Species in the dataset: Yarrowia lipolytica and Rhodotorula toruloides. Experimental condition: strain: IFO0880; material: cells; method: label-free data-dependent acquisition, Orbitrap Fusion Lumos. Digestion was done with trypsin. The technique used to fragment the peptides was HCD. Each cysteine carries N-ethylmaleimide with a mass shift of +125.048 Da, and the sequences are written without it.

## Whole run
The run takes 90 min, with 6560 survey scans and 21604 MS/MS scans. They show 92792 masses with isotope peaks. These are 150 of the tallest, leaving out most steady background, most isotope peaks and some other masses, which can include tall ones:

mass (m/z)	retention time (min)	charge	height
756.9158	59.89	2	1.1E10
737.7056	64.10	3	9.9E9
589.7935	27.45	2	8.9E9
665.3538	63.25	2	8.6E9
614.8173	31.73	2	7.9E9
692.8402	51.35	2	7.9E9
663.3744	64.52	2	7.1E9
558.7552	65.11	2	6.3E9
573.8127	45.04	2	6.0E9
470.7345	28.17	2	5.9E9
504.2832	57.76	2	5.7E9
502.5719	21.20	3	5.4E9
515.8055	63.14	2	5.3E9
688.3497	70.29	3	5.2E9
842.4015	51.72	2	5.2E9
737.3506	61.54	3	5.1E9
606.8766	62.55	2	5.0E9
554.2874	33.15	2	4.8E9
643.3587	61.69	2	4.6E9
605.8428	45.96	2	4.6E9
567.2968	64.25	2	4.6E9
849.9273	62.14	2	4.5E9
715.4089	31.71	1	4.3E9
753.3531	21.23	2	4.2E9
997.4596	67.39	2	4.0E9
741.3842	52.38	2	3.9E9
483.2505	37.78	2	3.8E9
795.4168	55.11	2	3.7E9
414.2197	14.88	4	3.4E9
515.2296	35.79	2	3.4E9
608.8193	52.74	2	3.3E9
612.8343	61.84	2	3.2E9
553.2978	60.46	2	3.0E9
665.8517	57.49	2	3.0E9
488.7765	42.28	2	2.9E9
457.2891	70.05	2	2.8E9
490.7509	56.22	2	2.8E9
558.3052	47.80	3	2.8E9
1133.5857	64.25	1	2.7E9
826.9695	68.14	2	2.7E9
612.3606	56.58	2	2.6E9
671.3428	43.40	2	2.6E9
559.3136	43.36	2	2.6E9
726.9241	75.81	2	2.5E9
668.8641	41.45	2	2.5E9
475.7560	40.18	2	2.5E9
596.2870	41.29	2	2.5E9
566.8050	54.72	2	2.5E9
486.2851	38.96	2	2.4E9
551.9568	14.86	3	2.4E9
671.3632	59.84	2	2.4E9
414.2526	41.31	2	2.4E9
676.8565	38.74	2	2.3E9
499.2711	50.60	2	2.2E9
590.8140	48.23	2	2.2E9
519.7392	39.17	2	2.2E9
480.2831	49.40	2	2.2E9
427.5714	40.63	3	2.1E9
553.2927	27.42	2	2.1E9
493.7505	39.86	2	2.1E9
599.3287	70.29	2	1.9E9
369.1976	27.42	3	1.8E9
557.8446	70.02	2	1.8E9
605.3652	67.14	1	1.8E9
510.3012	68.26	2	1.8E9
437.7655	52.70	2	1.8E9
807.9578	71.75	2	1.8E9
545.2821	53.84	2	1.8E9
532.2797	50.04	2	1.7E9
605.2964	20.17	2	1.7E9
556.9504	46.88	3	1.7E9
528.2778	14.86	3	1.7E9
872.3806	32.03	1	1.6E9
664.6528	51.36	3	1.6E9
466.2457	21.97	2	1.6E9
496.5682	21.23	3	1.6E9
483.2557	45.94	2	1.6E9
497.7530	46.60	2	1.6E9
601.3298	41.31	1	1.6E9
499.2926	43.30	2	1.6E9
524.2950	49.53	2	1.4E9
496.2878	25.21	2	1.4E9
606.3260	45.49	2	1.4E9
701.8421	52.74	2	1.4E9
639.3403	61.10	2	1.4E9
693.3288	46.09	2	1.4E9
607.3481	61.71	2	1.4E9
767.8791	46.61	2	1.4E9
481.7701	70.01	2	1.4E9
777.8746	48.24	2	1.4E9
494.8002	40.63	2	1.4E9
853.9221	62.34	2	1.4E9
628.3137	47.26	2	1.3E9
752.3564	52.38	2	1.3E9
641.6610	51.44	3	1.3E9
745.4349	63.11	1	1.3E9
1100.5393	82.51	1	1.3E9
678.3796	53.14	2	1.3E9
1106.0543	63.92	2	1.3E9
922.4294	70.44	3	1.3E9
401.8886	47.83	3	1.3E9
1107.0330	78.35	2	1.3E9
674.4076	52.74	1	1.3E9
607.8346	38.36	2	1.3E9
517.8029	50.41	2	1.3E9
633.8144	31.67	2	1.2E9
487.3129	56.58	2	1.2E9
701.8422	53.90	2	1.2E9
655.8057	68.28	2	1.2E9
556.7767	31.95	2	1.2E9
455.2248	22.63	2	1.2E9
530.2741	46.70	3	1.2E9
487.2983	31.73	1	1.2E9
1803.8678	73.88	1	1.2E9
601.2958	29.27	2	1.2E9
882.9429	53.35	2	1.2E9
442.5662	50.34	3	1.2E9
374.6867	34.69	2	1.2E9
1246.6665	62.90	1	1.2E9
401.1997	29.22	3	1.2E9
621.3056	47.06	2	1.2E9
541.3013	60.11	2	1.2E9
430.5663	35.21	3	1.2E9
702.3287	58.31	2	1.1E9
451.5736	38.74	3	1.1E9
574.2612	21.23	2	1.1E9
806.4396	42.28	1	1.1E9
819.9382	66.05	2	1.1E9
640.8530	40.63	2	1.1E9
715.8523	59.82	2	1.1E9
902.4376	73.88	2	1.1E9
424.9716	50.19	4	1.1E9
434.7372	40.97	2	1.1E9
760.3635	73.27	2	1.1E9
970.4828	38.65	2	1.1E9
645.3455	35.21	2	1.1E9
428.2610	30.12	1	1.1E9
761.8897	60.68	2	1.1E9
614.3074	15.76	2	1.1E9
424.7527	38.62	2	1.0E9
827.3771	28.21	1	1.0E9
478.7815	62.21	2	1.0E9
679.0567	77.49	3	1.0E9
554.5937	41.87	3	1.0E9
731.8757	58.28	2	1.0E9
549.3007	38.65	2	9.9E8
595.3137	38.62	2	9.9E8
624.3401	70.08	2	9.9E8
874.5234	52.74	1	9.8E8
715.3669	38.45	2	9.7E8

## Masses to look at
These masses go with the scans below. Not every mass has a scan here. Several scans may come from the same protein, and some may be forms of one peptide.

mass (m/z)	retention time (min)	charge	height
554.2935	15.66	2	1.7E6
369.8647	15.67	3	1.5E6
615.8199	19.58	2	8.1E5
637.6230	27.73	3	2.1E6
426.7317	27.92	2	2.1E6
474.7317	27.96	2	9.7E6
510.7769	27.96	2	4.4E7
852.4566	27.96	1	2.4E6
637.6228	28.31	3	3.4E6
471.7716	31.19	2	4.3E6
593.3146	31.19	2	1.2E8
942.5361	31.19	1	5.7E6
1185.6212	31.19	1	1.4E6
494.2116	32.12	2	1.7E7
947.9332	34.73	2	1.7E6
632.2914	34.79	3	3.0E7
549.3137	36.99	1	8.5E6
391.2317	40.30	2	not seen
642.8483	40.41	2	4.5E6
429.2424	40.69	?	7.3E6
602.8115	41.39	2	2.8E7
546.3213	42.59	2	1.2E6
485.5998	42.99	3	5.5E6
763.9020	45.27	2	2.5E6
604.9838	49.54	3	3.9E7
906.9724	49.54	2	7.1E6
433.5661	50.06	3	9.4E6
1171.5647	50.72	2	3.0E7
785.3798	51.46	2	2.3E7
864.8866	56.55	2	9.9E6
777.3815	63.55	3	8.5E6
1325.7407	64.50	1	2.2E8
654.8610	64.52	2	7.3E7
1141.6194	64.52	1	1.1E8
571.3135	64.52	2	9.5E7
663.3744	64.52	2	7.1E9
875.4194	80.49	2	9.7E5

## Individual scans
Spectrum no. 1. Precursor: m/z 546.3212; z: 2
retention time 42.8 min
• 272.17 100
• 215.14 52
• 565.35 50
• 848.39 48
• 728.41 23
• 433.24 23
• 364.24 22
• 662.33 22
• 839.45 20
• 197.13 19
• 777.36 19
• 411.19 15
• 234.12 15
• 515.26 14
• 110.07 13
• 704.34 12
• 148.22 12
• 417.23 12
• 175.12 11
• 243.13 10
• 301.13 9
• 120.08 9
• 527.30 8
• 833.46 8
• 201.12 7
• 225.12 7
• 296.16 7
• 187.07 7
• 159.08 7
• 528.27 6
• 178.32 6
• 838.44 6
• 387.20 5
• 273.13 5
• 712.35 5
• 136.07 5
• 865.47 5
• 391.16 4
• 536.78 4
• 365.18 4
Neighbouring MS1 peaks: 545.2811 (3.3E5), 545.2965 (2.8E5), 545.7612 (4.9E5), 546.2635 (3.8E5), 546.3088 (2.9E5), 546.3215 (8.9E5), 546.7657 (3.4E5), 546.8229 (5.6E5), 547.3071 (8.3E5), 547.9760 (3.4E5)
Top candidate: LLHYPPVPR
Estimated probability: 0.98
Marked peaks: 175.12: y_1+ | 272.17: y_2+ | 565.35: y_5+ | 728.41: y_6+ | 865.47: y_7+ | 433.24: y_7++ | 364.24: b_3+ | 527.30: b_4+ | 197.13: int. PV | 273.13: int. HY-CO | 301.13: int. HY | 110.07: imm. H | 136.07: imm. Y

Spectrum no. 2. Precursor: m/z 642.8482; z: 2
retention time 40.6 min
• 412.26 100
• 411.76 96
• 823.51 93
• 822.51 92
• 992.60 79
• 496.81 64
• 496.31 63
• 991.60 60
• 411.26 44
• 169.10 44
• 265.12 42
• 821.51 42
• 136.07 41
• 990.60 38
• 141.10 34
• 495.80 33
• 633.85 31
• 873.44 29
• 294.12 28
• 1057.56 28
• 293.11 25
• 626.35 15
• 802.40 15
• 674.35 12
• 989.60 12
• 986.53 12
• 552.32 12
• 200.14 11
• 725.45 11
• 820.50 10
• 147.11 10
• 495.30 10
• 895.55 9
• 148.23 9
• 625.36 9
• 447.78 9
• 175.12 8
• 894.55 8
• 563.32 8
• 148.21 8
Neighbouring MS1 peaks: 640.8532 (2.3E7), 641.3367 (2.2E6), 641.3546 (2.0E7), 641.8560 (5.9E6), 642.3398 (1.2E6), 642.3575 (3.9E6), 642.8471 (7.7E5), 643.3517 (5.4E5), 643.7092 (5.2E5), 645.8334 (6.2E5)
Top candidate: QVALAQAEAVER
Estimated probability: 0.99
Marked peaks: 175.12: y_1+ | 674.35: y_6+ | 802.40: y_7+ | 873.44: y_8+ | 986.53: y_9+ | 1057.56: y_10+ | 412.26: b_4+ | 200.14: a_2+ | 633.85: p-H2O++

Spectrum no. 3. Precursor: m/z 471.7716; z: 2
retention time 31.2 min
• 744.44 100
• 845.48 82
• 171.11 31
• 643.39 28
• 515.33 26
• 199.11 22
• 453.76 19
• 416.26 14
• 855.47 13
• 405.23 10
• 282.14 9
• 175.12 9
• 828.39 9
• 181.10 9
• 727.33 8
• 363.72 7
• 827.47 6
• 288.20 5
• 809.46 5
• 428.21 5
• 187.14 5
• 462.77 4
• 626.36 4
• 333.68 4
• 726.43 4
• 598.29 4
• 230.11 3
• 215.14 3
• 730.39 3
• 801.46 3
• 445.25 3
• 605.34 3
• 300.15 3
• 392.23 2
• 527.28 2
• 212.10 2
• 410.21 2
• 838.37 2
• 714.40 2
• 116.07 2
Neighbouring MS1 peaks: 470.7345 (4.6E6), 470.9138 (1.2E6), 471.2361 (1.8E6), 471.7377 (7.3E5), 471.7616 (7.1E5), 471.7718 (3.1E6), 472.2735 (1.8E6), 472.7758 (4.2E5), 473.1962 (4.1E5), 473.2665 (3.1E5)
Top candidate: PTTQVQIR
Estimated probability: 0.99
Marked peaks: 175.12: y_1+ | 288.20: y_2+ | 416.26: y_3+ | 515.33: y_4+ | 643.39: y_5+ | 744.44: y_6+ | 845.48: y_7+ | 199.11: b_2+ | 300.15: b_3+ | 428.21: b_4+ | 527.28: b_5+ | 626.36: y_5-NH3+ | 726.43: y_6-H2O+ | 363.72: y_6-H2O++ | 827.47: y_7-H2O+ | 181.10: b_2-H2O+ | 282.14: b_3-H2O+ | 410.21: b_4-H2O+ | 171.11: a_2+ | 462.77: p-H2O++ | 212.10: int. TQ-H2O | 230.11: int. TQ

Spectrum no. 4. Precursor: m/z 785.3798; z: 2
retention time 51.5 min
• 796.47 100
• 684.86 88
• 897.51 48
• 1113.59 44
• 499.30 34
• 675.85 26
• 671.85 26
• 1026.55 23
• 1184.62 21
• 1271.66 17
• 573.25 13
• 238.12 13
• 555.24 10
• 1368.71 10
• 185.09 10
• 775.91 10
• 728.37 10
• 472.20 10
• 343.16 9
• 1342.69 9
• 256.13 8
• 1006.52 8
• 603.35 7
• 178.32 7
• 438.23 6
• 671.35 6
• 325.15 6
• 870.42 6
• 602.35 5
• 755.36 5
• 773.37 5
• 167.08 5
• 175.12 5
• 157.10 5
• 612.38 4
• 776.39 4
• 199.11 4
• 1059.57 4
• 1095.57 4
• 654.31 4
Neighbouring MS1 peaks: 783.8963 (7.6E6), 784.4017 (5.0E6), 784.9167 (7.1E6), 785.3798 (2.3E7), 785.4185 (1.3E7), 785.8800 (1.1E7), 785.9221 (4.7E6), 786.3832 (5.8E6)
Top candidate: not identified

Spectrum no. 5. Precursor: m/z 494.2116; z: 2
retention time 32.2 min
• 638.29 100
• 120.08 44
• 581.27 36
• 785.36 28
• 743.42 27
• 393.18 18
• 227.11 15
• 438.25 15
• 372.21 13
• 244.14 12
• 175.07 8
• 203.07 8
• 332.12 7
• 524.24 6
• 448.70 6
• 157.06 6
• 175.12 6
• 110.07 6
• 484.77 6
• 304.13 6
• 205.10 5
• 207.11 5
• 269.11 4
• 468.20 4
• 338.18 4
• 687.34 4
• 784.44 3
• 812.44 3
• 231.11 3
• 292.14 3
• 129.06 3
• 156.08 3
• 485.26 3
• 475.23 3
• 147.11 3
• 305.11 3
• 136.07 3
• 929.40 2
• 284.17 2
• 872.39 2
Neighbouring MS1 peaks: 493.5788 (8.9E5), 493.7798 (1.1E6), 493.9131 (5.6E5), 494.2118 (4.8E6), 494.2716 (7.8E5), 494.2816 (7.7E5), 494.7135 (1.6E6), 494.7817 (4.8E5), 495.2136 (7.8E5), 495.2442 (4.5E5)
Top candidate: DSFGGGERY
Estimated probability: 0.99
Marked peaks: 338.18: y_2+ | 524.24: y_4+ | 581.27: y_5+ | 638.29: y_6+ | 785.36: y_7+ | 393.18: y_7++ | 872.39: y_8+ | 203.07: b_2+ | 332.12: b_3-H2O+ | 175.07: a_2+ | 205.10: int. FG | 120.08: imm. F | 136.07: imm. Y

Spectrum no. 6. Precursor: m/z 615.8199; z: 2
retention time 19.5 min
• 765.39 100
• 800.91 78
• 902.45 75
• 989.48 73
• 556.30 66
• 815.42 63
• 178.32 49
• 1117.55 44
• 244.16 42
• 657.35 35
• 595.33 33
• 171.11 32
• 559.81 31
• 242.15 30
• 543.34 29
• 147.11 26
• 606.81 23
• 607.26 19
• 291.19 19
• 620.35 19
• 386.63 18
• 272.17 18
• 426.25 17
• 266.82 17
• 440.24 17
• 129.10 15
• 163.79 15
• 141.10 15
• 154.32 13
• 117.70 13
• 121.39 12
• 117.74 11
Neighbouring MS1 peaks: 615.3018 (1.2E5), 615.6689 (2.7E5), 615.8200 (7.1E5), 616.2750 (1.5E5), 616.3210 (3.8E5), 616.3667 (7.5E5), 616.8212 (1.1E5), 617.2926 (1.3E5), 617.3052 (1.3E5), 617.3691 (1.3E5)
Top candidate: LGASSGTTPSPQK
Estimated probability: 0.98
Marked peaks: 147.11: y_1+ | 556.30: y_5+ | 657.35: y_6+ | 815.42: y_8+ | 902.45: y_9+ | 989.48: y_10+ | 1117.55: y_12+ | 171.11: b_2+ | 242.15: b_3+ | 129.10: y_1-H2O+ | 606.81: p-H2O++

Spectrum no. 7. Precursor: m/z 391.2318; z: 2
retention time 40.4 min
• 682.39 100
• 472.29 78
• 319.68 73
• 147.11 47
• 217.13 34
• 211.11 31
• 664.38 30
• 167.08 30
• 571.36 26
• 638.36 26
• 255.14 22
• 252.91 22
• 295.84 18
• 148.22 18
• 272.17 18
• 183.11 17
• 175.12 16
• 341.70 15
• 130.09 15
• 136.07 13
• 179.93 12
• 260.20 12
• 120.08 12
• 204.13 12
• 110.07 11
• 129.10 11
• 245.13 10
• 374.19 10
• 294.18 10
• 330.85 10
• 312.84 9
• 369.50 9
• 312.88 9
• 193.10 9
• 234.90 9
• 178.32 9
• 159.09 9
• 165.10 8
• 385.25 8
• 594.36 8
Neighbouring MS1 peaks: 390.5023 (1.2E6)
Top candidate: [Gln->pyro-Glu]-QVVSPLR
Estimated probability: 0.65
Alternatives: something else - 0.35
Marked peaks: 175.12: y_1+ | 385.25: y_3+ | 472.29: y_4+ | 571.36: y_5+ | 211.11: b_2+ | 193.10: b_2-H2O+ | 183.11: a_2+

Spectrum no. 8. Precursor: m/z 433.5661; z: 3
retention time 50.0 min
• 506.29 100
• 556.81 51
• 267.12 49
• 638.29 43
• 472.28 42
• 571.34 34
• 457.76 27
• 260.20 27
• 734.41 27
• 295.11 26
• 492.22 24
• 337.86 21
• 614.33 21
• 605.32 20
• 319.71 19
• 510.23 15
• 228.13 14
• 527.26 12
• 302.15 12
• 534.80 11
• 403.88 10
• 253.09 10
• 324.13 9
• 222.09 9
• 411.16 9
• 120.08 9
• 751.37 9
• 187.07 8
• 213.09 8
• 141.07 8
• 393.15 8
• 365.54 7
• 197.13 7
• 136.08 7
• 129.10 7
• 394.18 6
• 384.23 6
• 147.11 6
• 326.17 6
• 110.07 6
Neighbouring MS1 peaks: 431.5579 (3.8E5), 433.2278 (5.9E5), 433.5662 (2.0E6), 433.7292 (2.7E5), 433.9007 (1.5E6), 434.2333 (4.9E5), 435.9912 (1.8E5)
Top candidate: ADTPFEIRPPR
Estimated probability: 0.99
Marked peaks: 319.71: y_5++ | 384.23: y_6++ | 457.76: y_7++ | 506.29: y_8++ | 337.86: y_8+++ | 556.81: y_9++ | 614.33: y_10++ | 187.07: b_2+ | 605.32: y_10-H2O++ | 120.08: imm. F

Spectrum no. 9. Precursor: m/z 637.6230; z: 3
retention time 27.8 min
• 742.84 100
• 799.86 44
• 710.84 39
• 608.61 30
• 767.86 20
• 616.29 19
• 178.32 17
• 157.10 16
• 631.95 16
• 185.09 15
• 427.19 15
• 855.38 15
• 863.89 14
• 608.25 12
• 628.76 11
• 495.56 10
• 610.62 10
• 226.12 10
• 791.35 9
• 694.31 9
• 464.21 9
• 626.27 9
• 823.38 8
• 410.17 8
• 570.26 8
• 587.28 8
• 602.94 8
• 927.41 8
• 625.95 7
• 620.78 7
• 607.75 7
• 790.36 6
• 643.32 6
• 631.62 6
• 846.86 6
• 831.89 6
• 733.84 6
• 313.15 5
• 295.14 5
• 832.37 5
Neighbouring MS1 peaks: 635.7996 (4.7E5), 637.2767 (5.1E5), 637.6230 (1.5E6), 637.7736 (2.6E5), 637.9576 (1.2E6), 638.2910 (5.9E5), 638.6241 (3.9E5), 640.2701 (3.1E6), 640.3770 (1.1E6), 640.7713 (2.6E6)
Top candidate: SPQNPFNQAHM[Oxidation]AH[Oxidation]NASK
Estimated probability: 0.65
Alternatives: something else - 0.35
Marked peaks: 643.32: y_6+ | 790.36: y_7+ | 927.41: y_8+ | 464.21: y_8++ | 620.78: y_11++ | 694.31: y_12++ | 742.84: y_13++ | 799.86: y_14++ | 863.89: y_15++ | 608.61: y_16+++ | 185.09: b_2+ | 313.15: b_3+ | 427.19: b_4+ | 710.84: y_13-CH4SO++ | 733.84: y_13-H2O++ | 767.86: y_14-CH4SO++ | 791.35: y_14-NH3++ | 831.89: y_15-CH4SO++ | 855.38: y_15-NH3++ | 295.14: b_3-H2O+ | 410.17: b_4-NH3+ | 626.27: b_11-NH3++ | 157.10: a_2+ | 616.29: p-CH4SO+++ | 631.62: p-H2O+++ | 631.95: p-NH3+++ | 226.12: int. PQ

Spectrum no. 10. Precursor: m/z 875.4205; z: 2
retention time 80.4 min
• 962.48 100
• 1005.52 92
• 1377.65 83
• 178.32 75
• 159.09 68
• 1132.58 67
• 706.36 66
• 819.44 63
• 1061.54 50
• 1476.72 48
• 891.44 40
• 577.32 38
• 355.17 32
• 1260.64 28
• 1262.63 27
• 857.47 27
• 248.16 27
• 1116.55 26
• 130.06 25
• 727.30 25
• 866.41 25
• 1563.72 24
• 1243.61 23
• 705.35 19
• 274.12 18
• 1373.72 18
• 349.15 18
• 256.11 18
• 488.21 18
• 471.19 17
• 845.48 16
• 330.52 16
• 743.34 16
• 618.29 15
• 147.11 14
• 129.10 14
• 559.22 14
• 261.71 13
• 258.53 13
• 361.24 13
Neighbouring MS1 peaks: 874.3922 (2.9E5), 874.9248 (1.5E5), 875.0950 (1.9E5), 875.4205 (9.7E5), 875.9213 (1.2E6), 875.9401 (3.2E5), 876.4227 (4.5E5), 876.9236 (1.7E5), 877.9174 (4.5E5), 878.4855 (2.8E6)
Top candidate: WSVDEQWLESEITK
Estimated probability: 0.99
Marked peaks: 147.11: y_1+ | 248.16: y_2+ | 361.24: y_3+ | 577.32: y_5+ | 706.36: y_6+ | 819.44: y_7+ | 1005.52: y_8+ | 1262.63: y_10+ | 1377.65: y_11+ | 1476.72: y_12+ | 274.12: b_2+ | 488.21: b_4+ | 129.10: y_1-H2O+ | 1116.55: y_9-NH3+ | 256.11: b_2-H2O+ | 355.17: b_3-H2O+ | 727.30: b_6-H2O+ | 866.41: p-H2O++ | 159.09: imm. W

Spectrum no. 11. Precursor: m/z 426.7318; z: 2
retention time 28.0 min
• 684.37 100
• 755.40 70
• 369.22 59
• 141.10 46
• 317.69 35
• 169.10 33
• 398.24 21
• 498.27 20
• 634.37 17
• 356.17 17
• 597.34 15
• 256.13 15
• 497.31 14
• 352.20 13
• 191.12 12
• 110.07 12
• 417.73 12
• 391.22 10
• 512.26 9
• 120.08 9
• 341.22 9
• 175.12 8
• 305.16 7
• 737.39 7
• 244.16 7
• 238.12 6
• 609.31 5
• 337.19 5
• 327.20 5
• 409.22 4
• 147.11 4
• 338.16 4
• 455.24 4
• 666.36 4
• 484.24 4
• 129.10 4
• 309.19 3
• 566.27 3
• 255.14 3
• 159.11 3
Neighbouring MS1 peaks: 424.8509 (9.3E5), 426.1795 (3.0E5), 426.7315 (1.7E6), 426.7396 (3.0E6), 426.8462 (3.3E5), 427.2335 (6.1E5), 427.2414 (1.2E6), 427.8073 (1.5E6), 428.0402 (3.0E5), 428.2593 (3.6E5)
Top candidate: PASVEPPR
Estimated probability: 0.99
Marked peaks: 175.12: y_1+ | 369.22: y_3+ | 498.27: y_4+ | 597.34: y_5+ | 684.37: y_6+ | 755.40: y_7+ | 169.10: b_2+ | 256.13: b_3+ | 484.24: b_5+ | 255.14: y_2-NH3+ | 352.20: y_3-NH3+ | 666.36: y_6-H2O+ | 737.39: y_7-H2O+ | 238.12: b_3-H2O+ | 337.19: b_4-H2O+ | 141.10: a_2+ | 417.73: p-H2O++

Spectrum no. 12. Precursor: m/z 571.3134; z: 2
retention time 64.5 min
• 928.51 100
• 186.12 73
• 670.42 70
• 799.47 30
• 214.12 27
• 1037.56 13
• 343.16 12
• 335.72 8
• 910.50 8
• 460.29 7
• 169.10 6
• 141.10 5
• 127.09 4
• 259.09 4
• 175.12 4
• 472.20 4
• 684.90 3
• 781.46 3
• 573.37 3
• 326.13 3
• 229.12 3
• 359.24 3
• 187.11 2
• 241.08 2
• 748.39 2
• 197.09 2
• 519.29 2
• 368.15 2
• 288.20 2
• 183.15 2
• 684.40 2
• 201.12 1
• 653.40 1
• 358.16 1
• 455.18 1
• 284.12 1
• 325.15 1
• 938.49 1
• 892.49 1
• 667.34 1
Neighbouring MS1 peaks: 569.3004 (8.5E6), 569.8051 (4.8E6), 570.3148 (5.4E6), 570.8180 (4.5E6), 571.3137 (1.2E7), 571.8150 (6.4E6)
Top candidate: NVEEPITALR
Estimated probability: 0.99
Marked peaks: 175.12: y_1+ | 288.20: y_2+ | 359.24: y_3+ | 460.29: y_4+ | 573.37: y_5+ | 670.42: y_6+ | 335.72: y_6++ | 799.47: y_7+ | 928.51: y_8+ | 214.12: b_2+ | 343.16: b_3+ | 472.20: b_4+ | 653.40: y_6-NH3+ | 781.46: y_7-H2O+ | 910.50: y_8-H2O+ | 197.09: b_2-NH3+ | 325.15: b_3-H2O+ | 326.13: b_3-NH3+ | 455.18: b_4-NH3+ | 186.12: a_2+ | 201.12: int. VE-CO | 229.12: int. VE | 241.08: int. EE-H2O | 259.09: int. EE | 358.16: int. VEE

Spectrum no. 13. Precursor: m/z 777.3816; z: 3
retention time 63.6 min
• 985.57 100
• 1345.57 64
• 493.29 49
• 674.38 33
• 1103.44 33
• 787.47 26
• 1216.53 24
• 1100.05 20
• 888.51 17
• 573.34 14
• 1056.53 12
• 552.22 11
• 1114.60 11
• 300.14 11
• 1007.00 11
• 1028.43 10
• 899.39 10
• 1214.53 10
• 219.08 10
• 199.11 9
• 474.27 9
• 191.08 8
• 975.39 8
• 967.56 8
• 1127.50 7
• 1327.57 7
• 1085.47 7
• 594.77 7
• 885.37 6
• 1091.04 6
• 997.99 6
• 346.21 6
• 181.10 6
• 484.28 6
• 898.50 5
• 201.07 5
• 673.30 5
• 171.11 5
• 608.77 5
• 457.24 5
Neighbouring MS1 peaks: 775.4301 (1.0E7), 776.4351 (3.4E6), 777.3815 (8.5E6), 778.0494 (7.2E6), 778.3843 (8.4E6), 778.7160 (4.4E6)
Top candidate: MSVEFDHEQLEPTLTVQQAK
Estimated probability: 0.99
Marked peaks: 346.21: y_3+ | 474.27: y_4+ | 573.34: y_5+ | 674.38: y_6+ | 787.47: y_7+ | 888.51: y_8+ | 985.57: y_9+ | 493.29: y_9++ | 1114.60: y_10+ | 1007.00: y_17++ | 1056.53: y_18++ | 1100.05: y_19++ | 219.08: b_2+ | 975.39: b_8+ | 1103.44: b_9+ | 552.22: b_9++ | 1216.53: b_10+ | 608.77: b_10++ | 1345.57: b_11+ | 457.24: y_4-NH3+ | 967.56: y_9-H2O+ | 484.28: y_9-H2O++ | 997.99: y_17-H2O++ | 1091.04: y_19-H2O++ | 201.07: b_2-H2O+ | 300.14: b_3-H2O+ | 1327.57: b_11-H2O+ | 191.08: a_2+ | 171.11: int. PT-CO | 181.10: int. PT-H2O | 199.11: int. PT

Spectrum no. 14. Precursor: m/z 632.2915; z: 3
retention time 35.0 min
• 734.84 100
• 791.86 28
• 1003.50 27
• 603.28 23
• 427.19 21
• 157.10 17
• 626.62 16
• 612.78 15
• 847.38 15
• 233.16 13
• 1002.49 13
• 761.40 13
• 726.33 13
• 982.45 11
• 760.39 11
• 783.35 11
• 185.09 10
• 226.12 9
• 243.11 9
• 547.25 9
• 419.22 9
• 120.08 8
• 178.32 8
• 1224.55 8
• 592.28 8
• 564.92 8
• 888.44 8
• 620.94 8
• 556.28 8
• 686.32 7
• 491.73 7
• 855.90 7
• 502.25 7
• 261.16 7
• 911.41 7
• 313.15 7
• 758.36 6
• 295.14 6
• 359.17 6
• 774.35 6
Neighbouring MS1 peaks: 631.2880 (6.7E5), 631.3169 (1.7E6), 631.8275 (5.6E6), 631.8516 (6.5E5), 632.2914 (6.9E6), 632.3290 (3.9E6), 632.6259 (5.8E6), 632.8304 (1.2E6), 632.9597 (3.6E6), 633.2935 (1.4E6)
Top candidate: SPQNPFNQAHM[Oxidation]AHNASK
Estimated probability: 0.99
Marked peaks: 419.22: y_4+ | 556.28: y_5+ | 774.35: y_7+ | 911.41: y_8+ | 982.45: y_9+ | 491.73: y_9++ | 1224.55: y_11+ | 612.78: y_11++ | 686.32: y_12++ | 734.84: y_13++ | 791.86: y_14++ | 855.90: y_15++ | 603.28: y_16+++ | 185.09: b_2+ | 313.15: b_3+ | 427.19: b_4+ | 547.25: y_10-NH3++ | 726.33: y_13-NH3++ | 783.35: y_14-NH3++ | 847.38: y_15-NH3++ | 295.14: b_3-H2O+ | 157.10: a_2+ | 626.62: p-NH3+++ | 226.12: int. PQ | 243.11: int. QN | 359.17: int. NPF | 120.08: imm. F

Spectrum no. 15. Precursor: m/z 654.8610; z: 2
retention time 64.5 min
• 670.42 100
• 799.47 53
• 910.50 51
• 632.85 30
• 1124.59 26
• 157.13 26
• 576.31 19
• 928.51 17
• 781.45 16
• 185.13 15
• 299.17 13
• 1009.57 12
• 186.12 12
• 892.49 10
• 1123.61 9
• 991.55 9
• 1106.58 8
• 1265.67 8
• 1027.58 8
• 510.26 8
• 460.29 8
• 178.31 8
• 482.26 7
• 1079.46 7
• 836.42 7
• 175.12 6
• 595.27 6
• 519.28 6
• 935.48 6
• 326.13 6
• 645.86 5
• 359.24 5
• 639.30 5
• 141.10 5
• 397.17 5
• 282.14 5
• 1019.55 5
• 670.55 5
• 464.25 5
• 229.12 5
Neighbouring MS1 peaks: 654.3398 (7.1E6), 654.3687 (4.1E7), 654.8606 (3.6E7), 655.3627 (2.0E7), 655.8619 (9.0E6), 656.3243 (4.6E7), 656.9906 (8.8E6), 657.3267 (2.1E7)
Relative to scan 12, this peptide measures about 167.10 Da heavier. The two peak together, so the shorter may have broken off the longer in the ion source. Recurring here: that scan's y_1+, y_3+, y_4+, y_6+, y_7+ and y_8+. Moved by the same mass: that scan's b_3+ to 510.26 (b_5+ here), b_4+ to 639.30 (b_6+ here).
Top candidate: ALN[Ammonia-loss]VEEPITALR
Estimated probability: 0.75
Alternatives: something else - 0.25
Marked peaks: 175.12: y_1+ | 359.24: y_3+ | 460.29: y_4+ | 670.42: y_6+ | 799.47: y_7+ | 928.51: y_8+ | 1027.58: y_9+ | 1124.59: y_10+ | 185.13: b_2+ | 282.14: b_3+ | 510.26: b_5+ | 639.30: b_6+ | 781.45: y_7-H2O+ | 910.50: y_8-H2O+ | 1009.57: y_9-H2O+ | 1106.58: y_10-H2O+ | 157.13: a_2+ | 482.26: a_5+ | 645.86: p-H2O++ | 229.12: int. VE | 326.13: int. N[Ammonia-loss]VE

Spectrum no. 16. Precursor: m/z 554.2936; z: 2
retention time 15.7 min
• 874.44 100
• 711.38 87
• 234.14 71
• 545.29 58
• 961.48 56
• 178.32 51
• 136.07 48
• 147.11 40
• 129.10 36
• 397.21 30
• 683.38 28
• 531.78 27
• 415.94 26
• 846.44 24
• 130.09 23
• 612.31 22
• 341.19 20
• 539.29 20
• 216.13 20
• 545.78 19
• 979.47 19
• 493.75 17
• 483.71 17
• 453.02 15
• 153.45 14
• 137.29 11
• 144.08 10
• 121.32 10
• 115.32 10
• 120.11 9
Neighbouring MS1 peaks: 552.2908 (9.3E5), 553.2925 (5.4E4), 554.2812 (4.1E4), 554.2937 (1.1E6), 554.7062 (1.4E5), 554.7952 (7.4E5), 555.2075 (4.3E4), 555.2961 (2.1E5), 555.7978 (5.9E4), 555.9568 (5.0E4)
Top candidate: SPRPSSVYSK
Estimated probability: 0.99
Marked peaks: 147.11: y_1+ | 234.14: y_2+ | 397.21: y_3+ | 341.19: b_3+ | 612.31: b_6+ | 711.38: b_7+ | 874.44: b_8+ | 961.48: b_9+ | 129.10: y_1-H2O+ | 130.09: y_1-NH3+ | 216.13: y_2-H2O+ | 683.38: a_7+ | 846.44: a_8+ | 545.29: p-H2O++ | 545.78: p-NH3++ | 136.07: imm. Y

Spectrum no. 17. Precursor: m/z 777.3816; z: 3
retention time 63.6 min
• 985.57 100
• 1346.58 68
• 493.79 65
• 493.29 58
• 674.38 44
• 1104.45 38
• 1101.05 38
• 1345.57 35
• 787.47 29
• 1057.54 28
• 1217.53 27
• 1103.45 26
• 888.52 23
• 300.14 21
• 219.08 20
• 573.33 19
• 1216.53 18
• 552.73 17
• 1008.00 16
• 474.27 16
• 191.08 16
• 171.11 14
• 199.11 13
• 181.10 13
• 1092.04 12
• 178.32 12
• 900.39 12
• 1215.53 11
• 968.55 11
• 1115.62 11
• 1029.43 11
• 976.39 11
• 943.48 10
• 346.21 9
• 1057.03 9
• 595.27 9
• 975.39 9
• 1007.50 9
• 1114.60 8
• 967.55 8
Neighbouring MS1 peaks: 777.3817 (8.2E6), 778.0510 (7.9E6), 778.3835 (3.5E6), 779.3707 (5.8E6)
The same precursor as scan 13 and at about the same time. Shared peaks include that scan's y_4+, y_5+, y_6+, y_7+, y_8+, y_9+, y_9++ and y_10+.
Top candidate: MSVEFDHEQLEPTLTVQQAK
Estimated probability: 0.99
Marked peaks: 346.21: y_3+ | 474.27: y_4+ | 573.33: y_5+ | 674.38: y_6+ | 787.47: y_7+ | 888.52: y_8+ | 985.57: y_9+ | 493.29: y_9++ | 1114.60: y_10+ | 219.08: b_2+ | 975.39: b_8+ | 1103.45: b_9+ | 1216.53: b_10+ | 1345.57: b_11+ | 967.55: y_9-H2O+ | 300.14: b_3-H2O+ | 191.08: a_2+ | 171.11: int. PT-CO | 181.10: int. PT-H2O | 199.11: int. PT | 493.79: y_9++ M+1 | 976.39: b_8+ M+1 | 1217.53: b_10+ M+1

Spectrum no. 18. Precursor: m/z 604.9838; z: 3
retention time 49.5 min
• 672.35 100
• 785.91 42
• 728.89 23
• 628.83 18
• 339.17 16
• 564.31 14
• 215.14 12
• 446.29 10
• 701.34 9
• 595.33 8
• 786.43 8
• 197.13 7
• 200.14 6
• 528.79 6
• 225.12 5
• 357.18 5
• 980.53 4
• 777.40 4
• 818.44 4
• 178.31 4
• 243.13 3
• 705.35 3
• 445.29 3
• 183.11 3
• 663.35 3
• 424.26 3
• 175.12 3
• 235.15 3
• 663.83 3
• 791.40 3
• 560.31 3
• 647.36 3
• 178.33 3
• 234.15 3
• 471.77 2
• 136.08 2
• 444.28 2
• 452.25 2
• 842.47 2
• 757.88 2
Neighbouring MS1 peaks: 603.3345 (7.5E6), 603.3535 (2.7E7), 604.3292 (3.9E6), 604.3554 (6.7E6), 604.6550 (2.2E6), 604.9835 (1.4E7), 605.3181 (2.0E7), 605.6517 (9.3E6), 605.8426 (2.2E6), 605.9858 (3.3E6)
Top candidate: ELNISQ[Deamidated]ANRPVNMVAR
Estimated probability: 0.98
Marked peaks: 175.12: y_1+ | 786.43: y_7+ | 471.77: y_8++ | 528.79: y_9++ | 564.31: y_10++ | 628.83: y_11++ | 672.35: y_12++ | 728.89: y_13++ | 785.91: y_14++ | 243.13: b_2+ | 357.18: b_3+ | 663.35: y_12-H2O++ | 663.83: y_12-NH3++ | 777.40: y_14-NH3++ | 225.12: b_2-H2O+ | 339.17: b_3-H2O+ | 452.25: b_4-H2O+ | 215.14: a_2+ | 197.13: int. PV

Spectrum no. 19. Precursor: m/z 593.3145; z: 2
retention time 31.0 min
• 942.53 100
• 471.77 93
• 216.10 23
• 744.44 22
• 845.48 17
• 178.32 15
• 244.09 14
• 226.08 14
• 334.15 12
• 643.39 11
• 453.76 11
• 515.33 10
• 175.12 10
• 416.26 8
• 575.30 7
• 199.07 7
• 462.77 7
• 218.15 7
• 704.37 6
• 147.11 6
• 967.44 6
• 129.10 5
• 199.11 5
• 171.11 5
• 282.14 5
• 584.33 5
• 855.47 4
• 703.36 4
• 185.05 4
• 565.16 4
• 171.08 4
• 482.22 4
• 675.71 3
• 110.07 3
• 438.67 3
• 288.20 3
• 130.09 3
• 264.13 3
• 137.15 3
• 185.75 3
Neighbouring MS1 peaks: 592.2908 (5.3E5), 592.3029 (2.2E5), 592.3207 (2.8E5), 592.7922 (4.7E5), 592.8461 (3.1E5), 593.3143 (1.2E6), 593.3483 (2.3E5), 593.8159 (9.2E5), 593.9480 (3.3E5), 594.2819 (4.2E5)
Against scan 3, the neutral mass is about 243.09 Da heavier. The two peak together, so the shorter may have broken off the longer in the ion source. Recurring here: scan 3's y_1+, y_2+, y_3+, y_4+, y_5+, y_6+ and y_7+.
Top candidate: NEPTTQVQIR
Estimated probability: 0.99
Marked peaks: 175.12: y_1+ | 288.20: y_2+ | 416.26: y_3+ | 515.33: y_4+ | 643.39: y_5+ | 744.44: y_6+ | 845.48: y_7+ | 942.53: y_8+ | 471.77: y_8++ | 244.09: b_2+ | 462.77: y_8-H2O++ | 226.08: b_2-H2O+ | 216.10: a_2+ | 171.11: int. PT-CO | 199.11: int. PT

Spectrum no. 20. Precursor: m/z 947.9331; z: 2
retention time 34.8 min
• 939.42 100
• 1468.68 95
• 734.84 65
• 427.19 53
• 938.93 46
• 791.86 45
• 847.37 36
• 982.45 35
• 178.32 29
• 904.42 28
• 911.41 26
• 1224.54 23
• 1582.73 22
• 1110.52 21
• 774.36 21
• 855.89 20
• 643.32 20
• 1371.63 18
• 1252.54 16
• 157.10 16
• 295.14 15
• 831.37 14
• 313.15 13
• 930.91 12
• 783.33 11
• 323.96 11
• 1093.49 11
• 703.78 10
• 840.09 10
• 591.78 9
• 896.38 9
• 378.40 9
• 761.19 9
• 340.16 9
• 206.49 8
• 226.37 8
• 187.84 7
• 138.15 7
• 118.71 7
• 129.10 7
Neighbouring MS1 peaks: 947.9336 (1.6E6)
The same neutral mass as scan 14, in a different charge state and at about the same time. Shared peaks include that scan's b_4+, y_7+, y_8+, y_9+, y_11+, y_13++, y_14++ and y_15++.
Top candidate: SPQNPFNQAHM[Oxidation]AHNASK
Estimated probability: 0.98
Marked peaks: 774.36: y_7+ | 911.41: y_8+ | 982.45: y_9+ | 1110.52: y_10+ | 1224.54: y_11+ | 1371.63: y_12+ | 1468.68: y_13+ | 734.84: y_13++ | 1582.73: y_14+ | 791.86: y_14++ | 855.89: y_15++ | 904.42: y_16++ | 313.15: b_3+ | 427.19: b_4+ | 831.37: b_15++ | 129.10: y_1-H2O+ | 1093.49: y_10-NH3+ | 783.33: y_14-NH3++ | 847.37: y_15-NH3++ | 295.14: b_3-H2O+ | 896.38: b_8-NH3+ | 157.10: a_2+ | 938.93: p-H2O++ | 939.42: p-NH3++ | 340.16: int. PQN

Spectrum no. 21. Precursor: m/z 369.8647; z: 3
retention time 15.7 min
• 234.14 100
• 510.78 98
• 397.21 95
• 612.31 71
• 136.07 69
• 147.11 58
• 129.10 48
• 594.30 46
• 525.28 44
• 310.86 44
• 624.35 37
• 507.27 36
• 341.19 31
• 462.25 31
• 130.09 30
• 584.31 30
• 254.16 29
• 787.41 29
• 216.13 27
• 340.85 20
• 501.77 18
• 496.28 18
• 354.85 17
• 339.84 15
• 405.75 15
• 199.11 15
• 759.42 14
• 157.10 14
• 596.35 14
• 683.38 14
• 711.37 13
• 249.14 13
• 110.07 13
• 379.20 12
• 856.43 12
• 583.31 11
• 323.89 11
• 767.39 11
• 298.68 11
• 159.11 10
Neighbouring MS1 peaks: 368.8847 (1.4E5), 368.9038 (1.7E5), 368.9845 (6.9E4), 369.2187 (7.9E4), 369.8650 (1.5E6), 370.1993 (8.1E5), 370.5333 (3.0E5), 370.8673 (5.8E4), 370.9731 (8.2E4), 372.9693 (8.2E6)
Same neutral mass as scan 16, at another charge and at about the same time. The peaks in common include scan 16's b_3+, b_6+, b_7+, y_1+, y_2+ and y_3+.
Top candidate: SPRPSSVYSK
Estimated probability: 0.99
Marked peaks: 147.11: y_1+ | 234.14: y_2+ | 397.21: y_3+ | 199.11: y_3++ | 496.28: y_4+ | 583.31: y_5+ | 767.39: y_7+ | 462.25: y_8++ | 510.78: y_9++ | 340.85: y_9+++ | 341.19: b_3+ | 525.28: b_5+ | 612.31: b_6+ | 711.37: b_7+ | 129.10: y_1-H2O+ | 130.09: y_1-NH3+ | 216.13: y_2-H2O+ | 379.20: y_3-H2O+ | 501.77: y_9-H2O++ | 507.27: b_5-H2O+ | 594.30: b_6-H2O+ | 856.43: b_8-H2O+ | 157.10: a_2+ | 584.31: a_6+ | 683.38: a_7+ | 254.16: int. PR | 624.35: int. PRPSSV | 136.07: imm. Y

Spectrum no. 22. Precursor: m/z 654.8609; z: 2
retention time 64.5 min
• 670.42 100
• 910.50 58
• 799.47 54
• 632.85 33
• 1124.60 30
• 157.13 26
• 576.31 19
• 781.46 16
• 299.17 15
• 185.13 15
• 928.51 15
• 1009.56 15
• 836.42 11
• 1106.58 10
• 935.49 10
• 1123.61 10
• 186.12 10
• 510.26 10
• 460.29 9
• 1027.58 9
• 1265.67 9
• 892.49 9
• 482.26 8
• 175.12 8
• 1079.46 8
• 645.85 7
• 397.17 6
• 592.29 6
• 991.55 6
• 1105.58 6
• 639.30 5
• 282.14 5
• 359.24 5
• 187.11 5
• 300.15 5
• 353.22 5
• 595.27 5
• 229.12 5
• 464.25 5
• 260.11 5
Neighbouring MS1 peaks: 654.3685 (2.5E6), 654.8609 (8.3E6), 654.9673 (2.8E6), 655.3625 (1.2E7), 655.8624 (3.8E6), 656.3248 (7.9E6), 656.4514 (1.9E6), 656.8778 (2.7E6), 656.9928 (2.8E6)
Relative to scan 12, this peptide measures about 167.10 Da heavier. The two peak together, so the shorter may have broken off the longer in the ion source. The peaks in common include scan 12's y_1+, y_3+, y_4+, y_6+, y_7+ and y_8+. Shifted by that mass: that scan's b_3+ to 510.26 (b_5+ here), b_4+ to 639.30 (b_6+ here).
Top candidate: ALN[Ammonia-loss]VEEPITALR
Estimated probability: 0.75
Alternatives: something else - 0.25
Marked peaks: 175.12: y_1+ | 359.24: y_3+ | 460.29: y_4+ | 670.42: y_6+ | 799.47: y_7+ | 928.51: y_8+ | 1027.58: y_9+ | 1124.60: y_10+ | 185.13: b_2+ | 282.14: b_3+ | 510.26: b_5+ | 639.30: b_6+ | 781.46: y_7-H2O+ | 910.50: y_8-H2O+ | 1009.56: y_9-H2O+ | 1106.58: y_10-H2O+ | 157.13: a_2+ | 482.26: a_5+ | 645.85: p-H2O++ | 229.12: int. VE

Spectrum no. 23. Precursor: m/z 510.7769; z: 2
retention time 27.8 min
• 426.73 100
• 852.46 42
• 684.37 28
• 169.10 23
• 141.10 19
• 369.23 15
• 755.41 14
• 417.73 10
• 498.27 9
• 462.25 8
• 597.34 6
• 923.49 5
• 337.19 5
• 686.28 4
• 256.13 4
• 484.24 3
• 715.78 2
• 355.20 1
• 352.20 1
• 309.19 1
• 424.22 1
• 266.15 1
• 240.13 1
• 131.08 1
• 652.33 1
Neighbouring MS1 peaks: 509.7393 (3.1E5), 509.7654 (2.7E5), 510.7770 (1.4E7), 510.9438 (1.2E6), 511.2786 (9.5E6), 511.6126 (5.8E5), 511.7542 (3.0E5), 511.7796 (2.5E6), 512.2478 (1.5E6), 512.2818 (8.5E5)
Against scan 11, the neutral mass is about 168.09 Da heavier. Shared peaks include scan 11's b_2+, y_3+, y_4+, y_5+, y_6+ and y_7+. Moved by the same mass: scan 11's b_3+ to 424.22 (b_5+ here), b_5+ to 652.33 (b_7+ here).
Top candidate: PAPASVEPPR
Estimated probability: 0.99
Marked peaks: 369.23: y_3+ | 498.27: y_4+ | 597.34: y_5+ | 684.37: y_6+ | 755.41: y_7+ | 852.46: y_8+ | 426.73: y_8++ | 923.49: y_9+ | 462.25: y_9++ | 169.10: b_2+ | 266.15: b_3+ | 337.19: b_4+ | 424.22: b_5+ | 652.33: b_7+ | 352.20: y_3-NH3+ | 417.73: y_8-H2O++ | 141.10: a_2+ | 309.19: a_4+ | 240.13: int. APA | 256.13: int. PAS | 355.20: int. PASV | 484.24: int. PASVE

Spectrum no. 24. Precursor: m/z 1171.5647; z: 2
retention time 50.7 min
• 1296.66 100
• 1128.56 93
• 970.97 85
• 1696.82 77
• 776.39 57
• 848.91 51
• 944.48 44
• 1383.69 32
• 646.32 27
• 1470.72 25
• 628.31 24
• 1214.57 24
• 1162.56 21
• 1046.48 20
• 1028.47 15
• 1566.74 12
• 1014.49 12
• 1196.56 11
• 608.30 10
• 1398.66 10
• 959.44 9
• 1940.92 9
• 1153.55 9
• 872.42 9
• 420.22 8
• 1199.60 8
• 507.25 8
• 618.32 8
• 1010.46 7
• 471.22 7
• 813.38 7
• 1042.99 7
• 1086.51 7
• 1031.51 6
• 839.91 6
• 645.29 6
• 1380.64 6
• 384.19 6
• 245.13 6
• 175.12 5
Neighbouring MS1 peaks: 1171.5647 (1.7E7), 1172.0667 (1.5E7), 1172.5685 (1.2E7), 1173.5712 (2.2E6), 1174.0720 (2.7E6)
Top candidate: LGSGSPFPESSPAPSPAPATSGSTR
Estimated probability: 0.99
Marked peaks: 175.12: y_1+ | 420.22: y_4+ | 507.25: y_5+ | 608.30: y_6+ | 776.39: y_8+ | 944.48: y_10+ | 1031.51: y_11+ | 1128.56: y_12+ | 1199.60: y_13+ | 1296.66: y_14+ | 1383.69: y_15+ | 1470.72: y_16+ | 1696.82: y_18+ | 848.91: y_18++ | 1940.92: y_20+ | 970.97: y_20++ | 1014.49: y_21++ | 1042.99: y_22++ | 1086.51: y_23++ | 646.32: b_7+ | 872.42: b_9+ | 959.44: b_10+ | 1046.48: b_11+ | 1214.57: b_13+ | 1398.66: b_15+ | 1566.74: b_17+ | 839.91: y_18-H2O++ | 384.19: b_5-H2O+ | 628.31: b_7-H2O+ | 1028.47: b_11-H2O+ | 1196.56: b_13-H2O+ | 1380.64: b_15-H2O+ | 618.32: a_7+ | 1162.56: p-H2O++ | 245.13: int. PF | 471.22: int. PFPE | 645.29: int. PFPESS

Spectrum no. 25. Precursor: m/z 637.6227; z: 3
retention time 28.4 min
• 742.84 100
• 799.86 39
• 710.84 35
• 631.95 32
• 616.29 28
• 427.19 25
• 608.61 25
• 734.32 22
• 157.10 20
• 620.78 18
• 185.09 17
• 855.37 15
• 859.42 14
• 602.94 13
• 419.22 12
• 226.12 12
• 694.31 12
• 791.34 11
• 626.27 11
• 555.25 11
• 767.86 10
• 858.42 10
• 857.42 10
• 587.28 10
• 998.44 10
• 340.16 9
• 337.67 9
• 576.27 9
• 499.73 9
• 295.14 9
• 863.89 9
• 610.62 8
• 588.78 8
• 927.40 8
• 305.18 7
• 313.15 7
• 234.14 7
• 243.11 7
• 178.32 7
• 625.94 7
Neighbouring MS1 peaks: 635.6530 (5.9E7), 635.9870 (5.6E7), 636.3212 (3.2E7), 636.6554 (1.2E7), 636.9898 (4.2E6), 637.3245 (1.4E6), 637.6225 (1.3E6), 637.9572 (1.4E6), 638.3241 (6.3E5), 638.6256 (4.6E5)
Top candidate: SPQNPFNQAHM[Oxidation]AH[Oxidation]NASK
Estimated probability: 0.40
Alternatives: SPQNPFNQAH[Oxidation]M[Oxidation]AHNASK - 0.30; SPQNPFNQAH[Oxidation]MAH[Oxidation]NASK - 0.10; something else - 0.20
The fragments leave the site open.
Marked peaks (best match): 234.14: y_2+ | 305.18: y_3+ | 419.22: y_4+ | 927.40: y_8+ | 998.44: y_9+ | 499.73: y_9++ | 620.78: y_11++ | 694.31: y_12++ | 742.84: y_13++ | 799.86: y_14++ | 863.89: y_15++ | 608.61: y_16+++ | 185.09: b_2+ | 313.15: b_3+ | 427.19: b_4+ | 555.25: y_5-NH3+ | 588.78: y_11-CH4SO++ | 710.84: y_13-CH4SO++ | 734.32: y_13-NH3++ | 767.86: y_14-CH4SO++ | 791.34: y_14-NH3++ | 855.37: y_15-NH3++ | 295.14: b_3-H2O+ | 157.10: a_2+ | 616.29: p-CH4SO+++ | 631.95: p-NH3+++ | 226.12: int. PQ | 243.11: int. QN | 340.16: int. PQN

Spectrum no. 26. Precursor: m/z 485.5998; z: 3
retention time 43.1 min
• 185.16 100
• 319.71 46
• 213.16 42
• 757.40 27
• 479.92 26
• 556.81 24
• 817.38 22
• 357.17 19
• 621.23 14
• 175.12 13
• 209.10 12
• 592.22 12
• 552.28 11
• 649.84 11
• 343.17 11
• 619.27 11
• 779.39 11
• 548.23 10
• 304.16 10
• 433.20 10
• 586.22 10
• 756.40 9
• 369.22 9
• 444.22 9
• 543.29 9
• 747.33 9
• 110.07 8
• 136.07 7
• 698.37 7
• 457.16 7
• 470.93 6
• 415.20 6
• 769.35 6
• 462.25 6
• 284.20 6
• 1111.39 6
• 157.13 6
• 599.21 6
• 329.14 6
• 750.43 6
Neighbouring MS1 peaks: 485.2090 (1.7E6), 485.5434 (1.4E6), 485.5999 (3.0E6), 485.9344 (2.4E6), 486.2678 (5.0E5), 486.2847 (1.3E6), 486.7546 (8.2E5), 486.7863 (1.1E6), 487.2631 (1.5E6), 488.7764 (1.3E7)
Compared with scan 8, this peptide measures about 156.10 Da heavier. The peaks in common include scan 8's y_5++ and y_9++. Shifted by that mass: that scan's b_2+ to 343.17 (b_3+ here).
Top candidate: RADTPFEIRPPR
Estimated probability: 0.99
Marked peaks: 175.12: y_1+ | 369.22: y_3+ | 319.71: y_5++ | 556.81: y_9++ | 649.84: y_11++ | 343.17: b_3+ | 444.22: b_4+ | 817.38: b_7+ | 750.43: y_6-NH3+ | 479.92: p-NH3+++

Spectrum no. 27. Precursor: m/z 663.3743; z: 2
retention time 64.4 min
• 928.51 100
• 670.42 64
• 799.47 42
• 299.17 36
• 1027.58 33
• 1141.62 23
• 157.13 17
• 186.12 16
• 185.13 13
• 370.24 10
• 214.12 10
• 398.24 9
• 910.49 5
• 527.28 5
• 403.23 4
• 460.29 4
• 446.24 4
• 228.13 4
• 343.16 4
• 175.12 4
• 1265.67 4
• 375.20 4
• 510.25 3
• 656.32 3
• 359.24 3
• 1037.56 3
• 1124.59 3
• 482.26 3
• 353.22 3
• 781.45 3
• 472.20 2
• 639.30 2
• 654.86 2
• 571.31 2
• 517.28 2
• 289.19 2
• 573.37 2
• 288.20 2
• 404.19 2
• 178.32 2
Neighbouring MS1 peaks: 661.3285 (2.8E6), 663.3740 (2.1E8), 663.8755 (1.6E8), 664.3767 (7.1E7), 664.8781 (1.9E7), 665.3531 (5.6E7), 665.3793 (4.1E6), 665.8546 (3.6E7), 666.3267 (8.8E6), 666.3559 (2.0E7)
Compared with scan 12, the neutral mass is about 184.12 Da heavier. The two peak together, so the shorter may have broken off the longer in the ion source. The peaks in common include scan 12's y_1+, y_2+, y_3+, y_4+, y_5+, y_6+, y_7+ and y_8+. Shifted by that mass: scan 12's b_2+ to 398.24 (b_4+ here), b_3+ to 527.28 (b_5+ here), b_4+ to 656.32 (b_6+ here).
Top candidate: ALNVEEPITALR
Estimated probability: 0.99
Marked peaks: 175.12: y_1+ | 288.20: y_2+ | 359.24: y_3+ | 460.29: y_4+ | 573.37: y_5+ | 670.42: y_6+ | 799.47: y_7+ | 928.51: y_8+ | 1027.58: y_9+ | 1141.62: y_10+ | 571.31: y_10++ | 185.13: b_2+ | 299.17: b_3+ | 398.24: b_4+ | 527.28: b_5+ | 656.32: b_6+ | 781.45: y_7-H2O+ | 910.49: y_8-H2O+ | 1124.59: y_10-NH3+ | 510.25: b_5-NH3+ | 639.30: b_6-NH3+ | 157.13: a_2+ | 370.24: a_4+ | 654.86: p-NH3++ | 186.12: int. NV-CO | 214.12: int. NV | 228.13: int. LN | 343.16: int. NVE | 472.20: int. NVEE

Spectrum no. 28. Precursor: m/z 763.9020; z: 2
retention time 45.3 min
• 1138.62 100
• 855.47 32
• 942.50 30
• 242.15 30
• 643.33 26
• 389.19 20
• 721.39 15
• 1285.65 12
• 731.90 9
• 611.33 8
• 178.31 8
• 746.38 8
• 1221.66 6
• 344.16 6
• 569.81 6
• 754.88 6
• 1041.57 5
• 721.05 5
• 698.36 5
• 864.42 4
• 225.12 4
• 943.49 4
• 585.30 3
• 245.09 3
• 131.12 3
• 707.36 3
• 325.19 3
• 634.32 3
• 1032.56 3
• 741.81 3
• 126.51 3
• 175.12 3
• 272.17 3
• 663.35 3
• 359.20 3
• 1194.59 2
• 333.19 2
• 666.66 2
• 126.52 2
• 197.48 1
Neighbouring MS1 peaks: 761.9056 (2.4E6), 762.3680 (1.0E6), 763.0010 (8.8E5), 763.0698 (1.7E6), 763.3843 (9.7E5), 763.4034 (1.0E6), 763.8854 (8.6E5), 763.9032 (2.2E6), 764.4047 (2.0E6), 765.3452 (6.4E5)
Top candidate: LQM[Oxidation]PVSPASGALSPR
Estimated probability: 0.99
Marked peaks: 175.12: y_1+ | 272.17: y_2+ | 359.20: y_3+ | 855.47: y_9+ | 942.50: y_10+ | 1041.57: y_11+ | 1138.62: y_12+ | 569.81: y_12++ | 1285.65: y_13+ | 643.33: y_13++ | 707.36: y_14++ | 242.15: b_2+ | 389.19: b_3+ | 585.30: b_5+ | 1221.66: y_13-CH4SO+ | 611.33: y_13-CH4SO++ | 634.32: y_13-H2O++ | 698.36: y_14-H2O++ | 225.12: b_2-NH3+ | 325.19: b_3-CH4SO+ | 731.90: p-CH4SO++ | 245.09: int. M[Oxidation]P | 344.16: int. M[Oxidation]PV

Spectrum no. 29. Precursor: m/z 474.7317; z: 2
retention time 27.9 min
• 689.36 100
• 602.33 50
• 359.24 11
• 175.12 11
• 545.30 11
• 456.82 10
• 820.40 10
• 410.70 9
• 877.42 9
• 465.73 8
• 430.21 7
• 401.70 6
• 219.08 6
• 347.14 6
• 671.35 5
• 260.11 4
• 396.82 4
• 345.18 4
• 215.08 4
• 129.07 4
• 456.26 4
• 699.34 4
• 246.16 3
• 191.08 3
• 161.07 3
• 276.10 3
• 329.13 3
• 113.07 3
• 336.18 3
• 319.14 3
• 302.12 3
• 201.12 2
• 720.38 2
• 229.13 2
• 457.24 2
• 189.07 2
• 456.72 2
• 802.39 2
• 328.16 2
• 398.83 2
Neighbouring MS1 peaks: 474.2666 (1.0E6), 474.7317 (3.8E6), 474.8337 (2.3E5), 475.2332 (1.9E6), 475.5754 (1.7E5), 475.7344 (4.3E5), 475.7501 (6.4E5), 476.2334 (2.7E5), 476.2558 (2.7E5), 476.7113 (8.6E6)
Top candidate: AGMSGADLAR
Estimated probability: 0.99
Marked peaks: 175.12: y_1+ | 246.16: y_2+ | 359.24: y_3+ | 545.30: y_5+ | 602.33: y_6+ | 689.36: y_7+ | 345.18: y_7++ | 820.40: y_8+ | 410.70: y_8++ | 877.42: y_9+ | 129.07: b_2+ | 260.11: b_3+ | 347.14: b_4+ | 229.13: y_2-NH3+ | 456.26: y_4-H2O+ | 457.24: y_4-NH3+ | 671.35: y_7-H2O+ | 336.18: y_7-H2O++ | 802.39: y_8-H2O+ | 401.70: y_8-H2O++ | 430.21: y_9-H2O++ | 329.13: b_4-H2O+ | 319.14: a_4+ | 465.73: p-H2O++ | 161.07: int. GM-CO | 189.07: int. GM | 191.08: int. MS-CO | 219.08: int. MS | 276.10: int. GMS

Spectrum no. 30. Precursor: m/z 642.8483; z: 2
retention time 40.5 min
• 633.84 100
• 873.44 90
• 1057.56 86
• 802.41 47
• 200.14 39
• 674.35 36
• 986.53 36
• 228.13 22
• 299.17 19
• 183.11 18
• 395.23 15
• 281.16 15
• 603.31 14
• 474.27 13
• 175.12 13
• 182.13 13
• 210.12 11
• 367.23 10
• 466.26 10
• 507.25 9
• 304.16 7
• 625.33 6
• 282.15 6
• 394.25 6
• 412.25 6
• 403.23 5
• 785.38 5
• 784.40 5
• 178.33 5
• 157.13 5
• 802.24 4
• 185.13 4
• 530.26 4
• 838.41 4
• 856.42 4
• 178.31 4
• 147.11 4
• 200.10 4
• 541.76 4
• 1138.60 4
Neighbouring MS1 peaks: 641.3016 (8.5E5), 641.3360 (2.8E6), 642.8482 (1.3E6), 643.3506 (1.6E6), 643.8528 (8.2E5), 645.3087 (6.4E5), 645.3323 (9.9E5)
Same precursor as scan 2 and at about the same time. Recurring here: scan 2's b_4+, y_1+, y_6+, y_7+, y_8+, y_9+ and y_10+.
Top candidate: QVALAQAEAVER
Estimated probability: 0.99
Marked peaks: 175.12: y_1+ | 304.16: y_2+ | 403.23: y_3+ | 474.27: y_4+ | 603.31: y_5+ | 674.35: y_6+ | 802.41: y_7+ | 873.44: y_8+ | 986.53: y_9+ | 1057.56: y_10+ | 228.13: b_2+ | 299.17: b_3+ | 412.25: b_4+ | 784.40: y_7-H2O+ | 785.38: y_7-NH3+ | 856.42: y_8-NH3+ | 210.12: b_2-H2O+ | 281.16: b_3-H2O+ | 282.15: b_3-NH3+ | 394.25: b_4-H2O+ | 395.23: b_4-NH3+ | 466.26: b_5-NH3+ | 200.14: a_2+ | 633.84: p-H2O++ | 157.13: int. AL-CO | 185.13: int. AL | 200.10: int. AQ

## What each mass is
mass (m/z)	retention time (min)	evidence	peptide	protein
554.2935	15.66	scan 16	SPRPSSVYSK	glycogenin glucosyltransferase (A0A0K3CE13)
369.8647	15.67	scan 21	SPRPSSVYSK	glycogenin glucosyltransferase (A0A0K3CE13)
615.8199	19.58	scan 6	LGASSGTTPSPQK	Rad60/SUMO-like domain-containing protein (A0A0K3CL61)
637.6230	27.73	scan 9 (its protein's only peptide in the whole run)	SPQNPFNQAHM[Oxidation]AH[Oxidation]NASK (uncertain)	DUF1014-domain-containing protein (A0A2T0AEY3), if the peptide is right (rests on one peptide)
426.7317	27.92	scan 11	PASVEPPR	FGENESH: predicted gene_6.413 protein (A0A0K3CGG2)
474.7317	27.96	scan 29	AGMSGADLAR	Rad60/SUMO-like domain-containing protein (A0A0K3CL61)
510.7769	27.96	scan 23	PAPASVEPPR	FGENESH: predicted gene_6.413 protein (A0A0K3CGG2)
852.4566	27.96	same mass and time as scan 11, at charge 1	PASVEPPR	FGENESH: predicted gene_6.413 protein (A0A0K3CGG2)
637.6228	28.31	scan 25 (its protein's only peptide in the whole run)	SPQNPFNQAHM[Oxidation]AH[Oxidation]NASK (only a guess)	DUF1014-domain-containing protein (A0A2T0AEY3), if the peptide is right (rests on one peptide)
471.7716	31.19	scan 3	PTTQVQIR	UBX domain-containing protein 1 (A0A2S9ZYH1)
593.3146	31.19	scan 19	NEPTTQVQIR	UBX domain-containing protein 1 (A0A2S9ZYH1)
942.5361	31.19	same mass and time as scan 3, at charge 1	PTTQVQIR	UBX domain-containing protein 1 (A0A2S9ZYH1)
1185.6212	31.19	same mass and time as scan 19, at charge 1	NEPTTQVQIR	UBX domain-containing protein 1 (A0A2S9ZYH1)
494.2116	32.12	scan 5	DSFGGGERY	28 kDa ribonucleo protein (A0A0K3CE30)
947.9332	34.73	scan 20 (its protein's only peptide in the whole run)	SPQNPFNQAHM[Oxidation]AHNASK	DUF1014-domain-containing protein (A0A2T0AEY3) (rests on one peptide)
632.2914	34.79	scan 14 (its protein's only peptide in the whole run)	SPQNPFNQAHM[Oxidation]AHNASK	DUF1014-domain-containing protein (A0A2T0AEY3) (rests on one peptide)
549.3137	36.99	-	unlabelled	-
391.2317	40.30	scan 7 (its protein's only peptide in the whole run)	[Gln->pyro-Glu]-QVVSPLR (uncertain)	Transketolase (A0A511KPE0), if the peptide is right (rests on one peptide)
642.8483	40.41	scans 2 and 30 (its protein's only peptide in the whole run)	QVALAQAEAVER	BY PROTMAP: gi|472584980|gb|EMS22555.1| bcl-2 associated athanogene 3-like protein [Rhodosporidium toruloides NP11] gi|647400883|emb|CDR46729.1| RHTO0S13e00716g1_1 [Rhodosporidium toruloides] (A0A0K3C896) (rests on one peptide)
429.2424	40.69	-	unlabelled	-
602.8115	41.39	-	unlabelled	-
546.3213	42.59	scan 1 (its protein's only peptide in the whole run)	LLHYPPVPR	Oxidoreductase (A0A0K3CBN1) (rests on one peptide)
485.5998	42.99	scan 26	RADTPFEIRPPR	28 kDa ribonucleo protein (A0A0K3CE30)
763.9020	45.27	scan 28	LQM[Oxidation]PVSPASGALSPR	glycogenin glucosyltransferase (A0A0K3CE13)
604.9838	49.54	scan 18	ELNISQ[Deamidated]ANRPVNMVAR	28 kDa ribonucleo protein (A0A0K3CE30)
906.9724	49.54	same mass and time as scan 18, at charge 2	ELNISQ[Deamidated]ANRPVNMVAR	28 kDa ribonucleo protein (A0A0K3CE30)
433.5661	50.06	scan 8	ADTPFEIRPPR	28 kDa ribonucleo protein (A0A0K3CE30)
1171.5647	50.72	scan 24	LGSGSPFPESSPAPSPAPATSGSTR	UBX domain-containing protein 1 (A0A2S9ZYH1)
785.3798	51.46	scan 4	unlabelled	-
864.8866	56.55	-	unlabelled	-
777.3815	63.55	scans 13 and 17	MSVEFDHEQLEPTLTVQQAK	Rad60/SUMO-like domain-containing protein (A0A0K3CL61)
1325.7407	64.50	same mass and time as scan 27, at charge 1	ALNVEEPITALR	28 kDa ribonucleo protein (A0A0K3CE30)
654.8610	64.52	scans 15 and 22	ALN[Ammonia-loss]VEEPITALR (uncertain)	28 kDa ribonucleo protein (A0A0K3CE30), if the peptide is right
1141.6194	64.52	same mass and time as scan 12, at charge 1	NVEEPITALR	28 kDa ribonucleo protein (A0A0K3CE30)
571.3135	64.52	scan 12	NVEEPITALR	28 kDa ribonucleo protein (A0A0K3CE30)
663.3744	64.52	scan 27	ALNVEEPITALR	28 kDa ribonucleo protein (A0A0K3CE30)
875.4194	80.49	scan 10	WSVDEQWLESEITK	28 kDa ribonucleo protein (A0A0K3CE30)

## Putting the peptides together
- Scans 3, 19 and 24: 3 peptides of UBX domain-containing protein 1 (AAT19DRAFT_10963, A0A2S9ZYH1). These scans cover residues 333-357 and 384-393 of its 481 residues.
- Scans 5, 8, 10, 12, 18, 26 and 27: 7 peptides of 28 kDa ribonucleo protein (FGENESH: predicted gene_5.186, A0A0K3CE30). These scans cover residues 81-106, 145-160, 170-181 and 308-316 of its 316 residues. Scans 15 and 22 may belong here too.
- Scans 6, 13, 17 and 29: 3 peptides of Rad60/SUMO-like domain-containing protein (FGENESH: predicted gene_11.50, A0A0K3CL61). These scans cover residues 311-320, 495-507 and 722-741 of its 758 residues.
- Scans 11 and 23: 2 peptides of FGENESH: predicted gene_6.413 protein (FGENESH: predicted gene_6.413, A0A0K3CGG2). These scans cover residues 600-609 of its 1161 residues.
- Scans 16, 21 and 28: 2 peptides of glycogenin glucosyltransferase (FGENESH: predicted gene_5.218, A0A0K3CE13). These scans cover residues 590-599 and 745-759 of its 859 residues.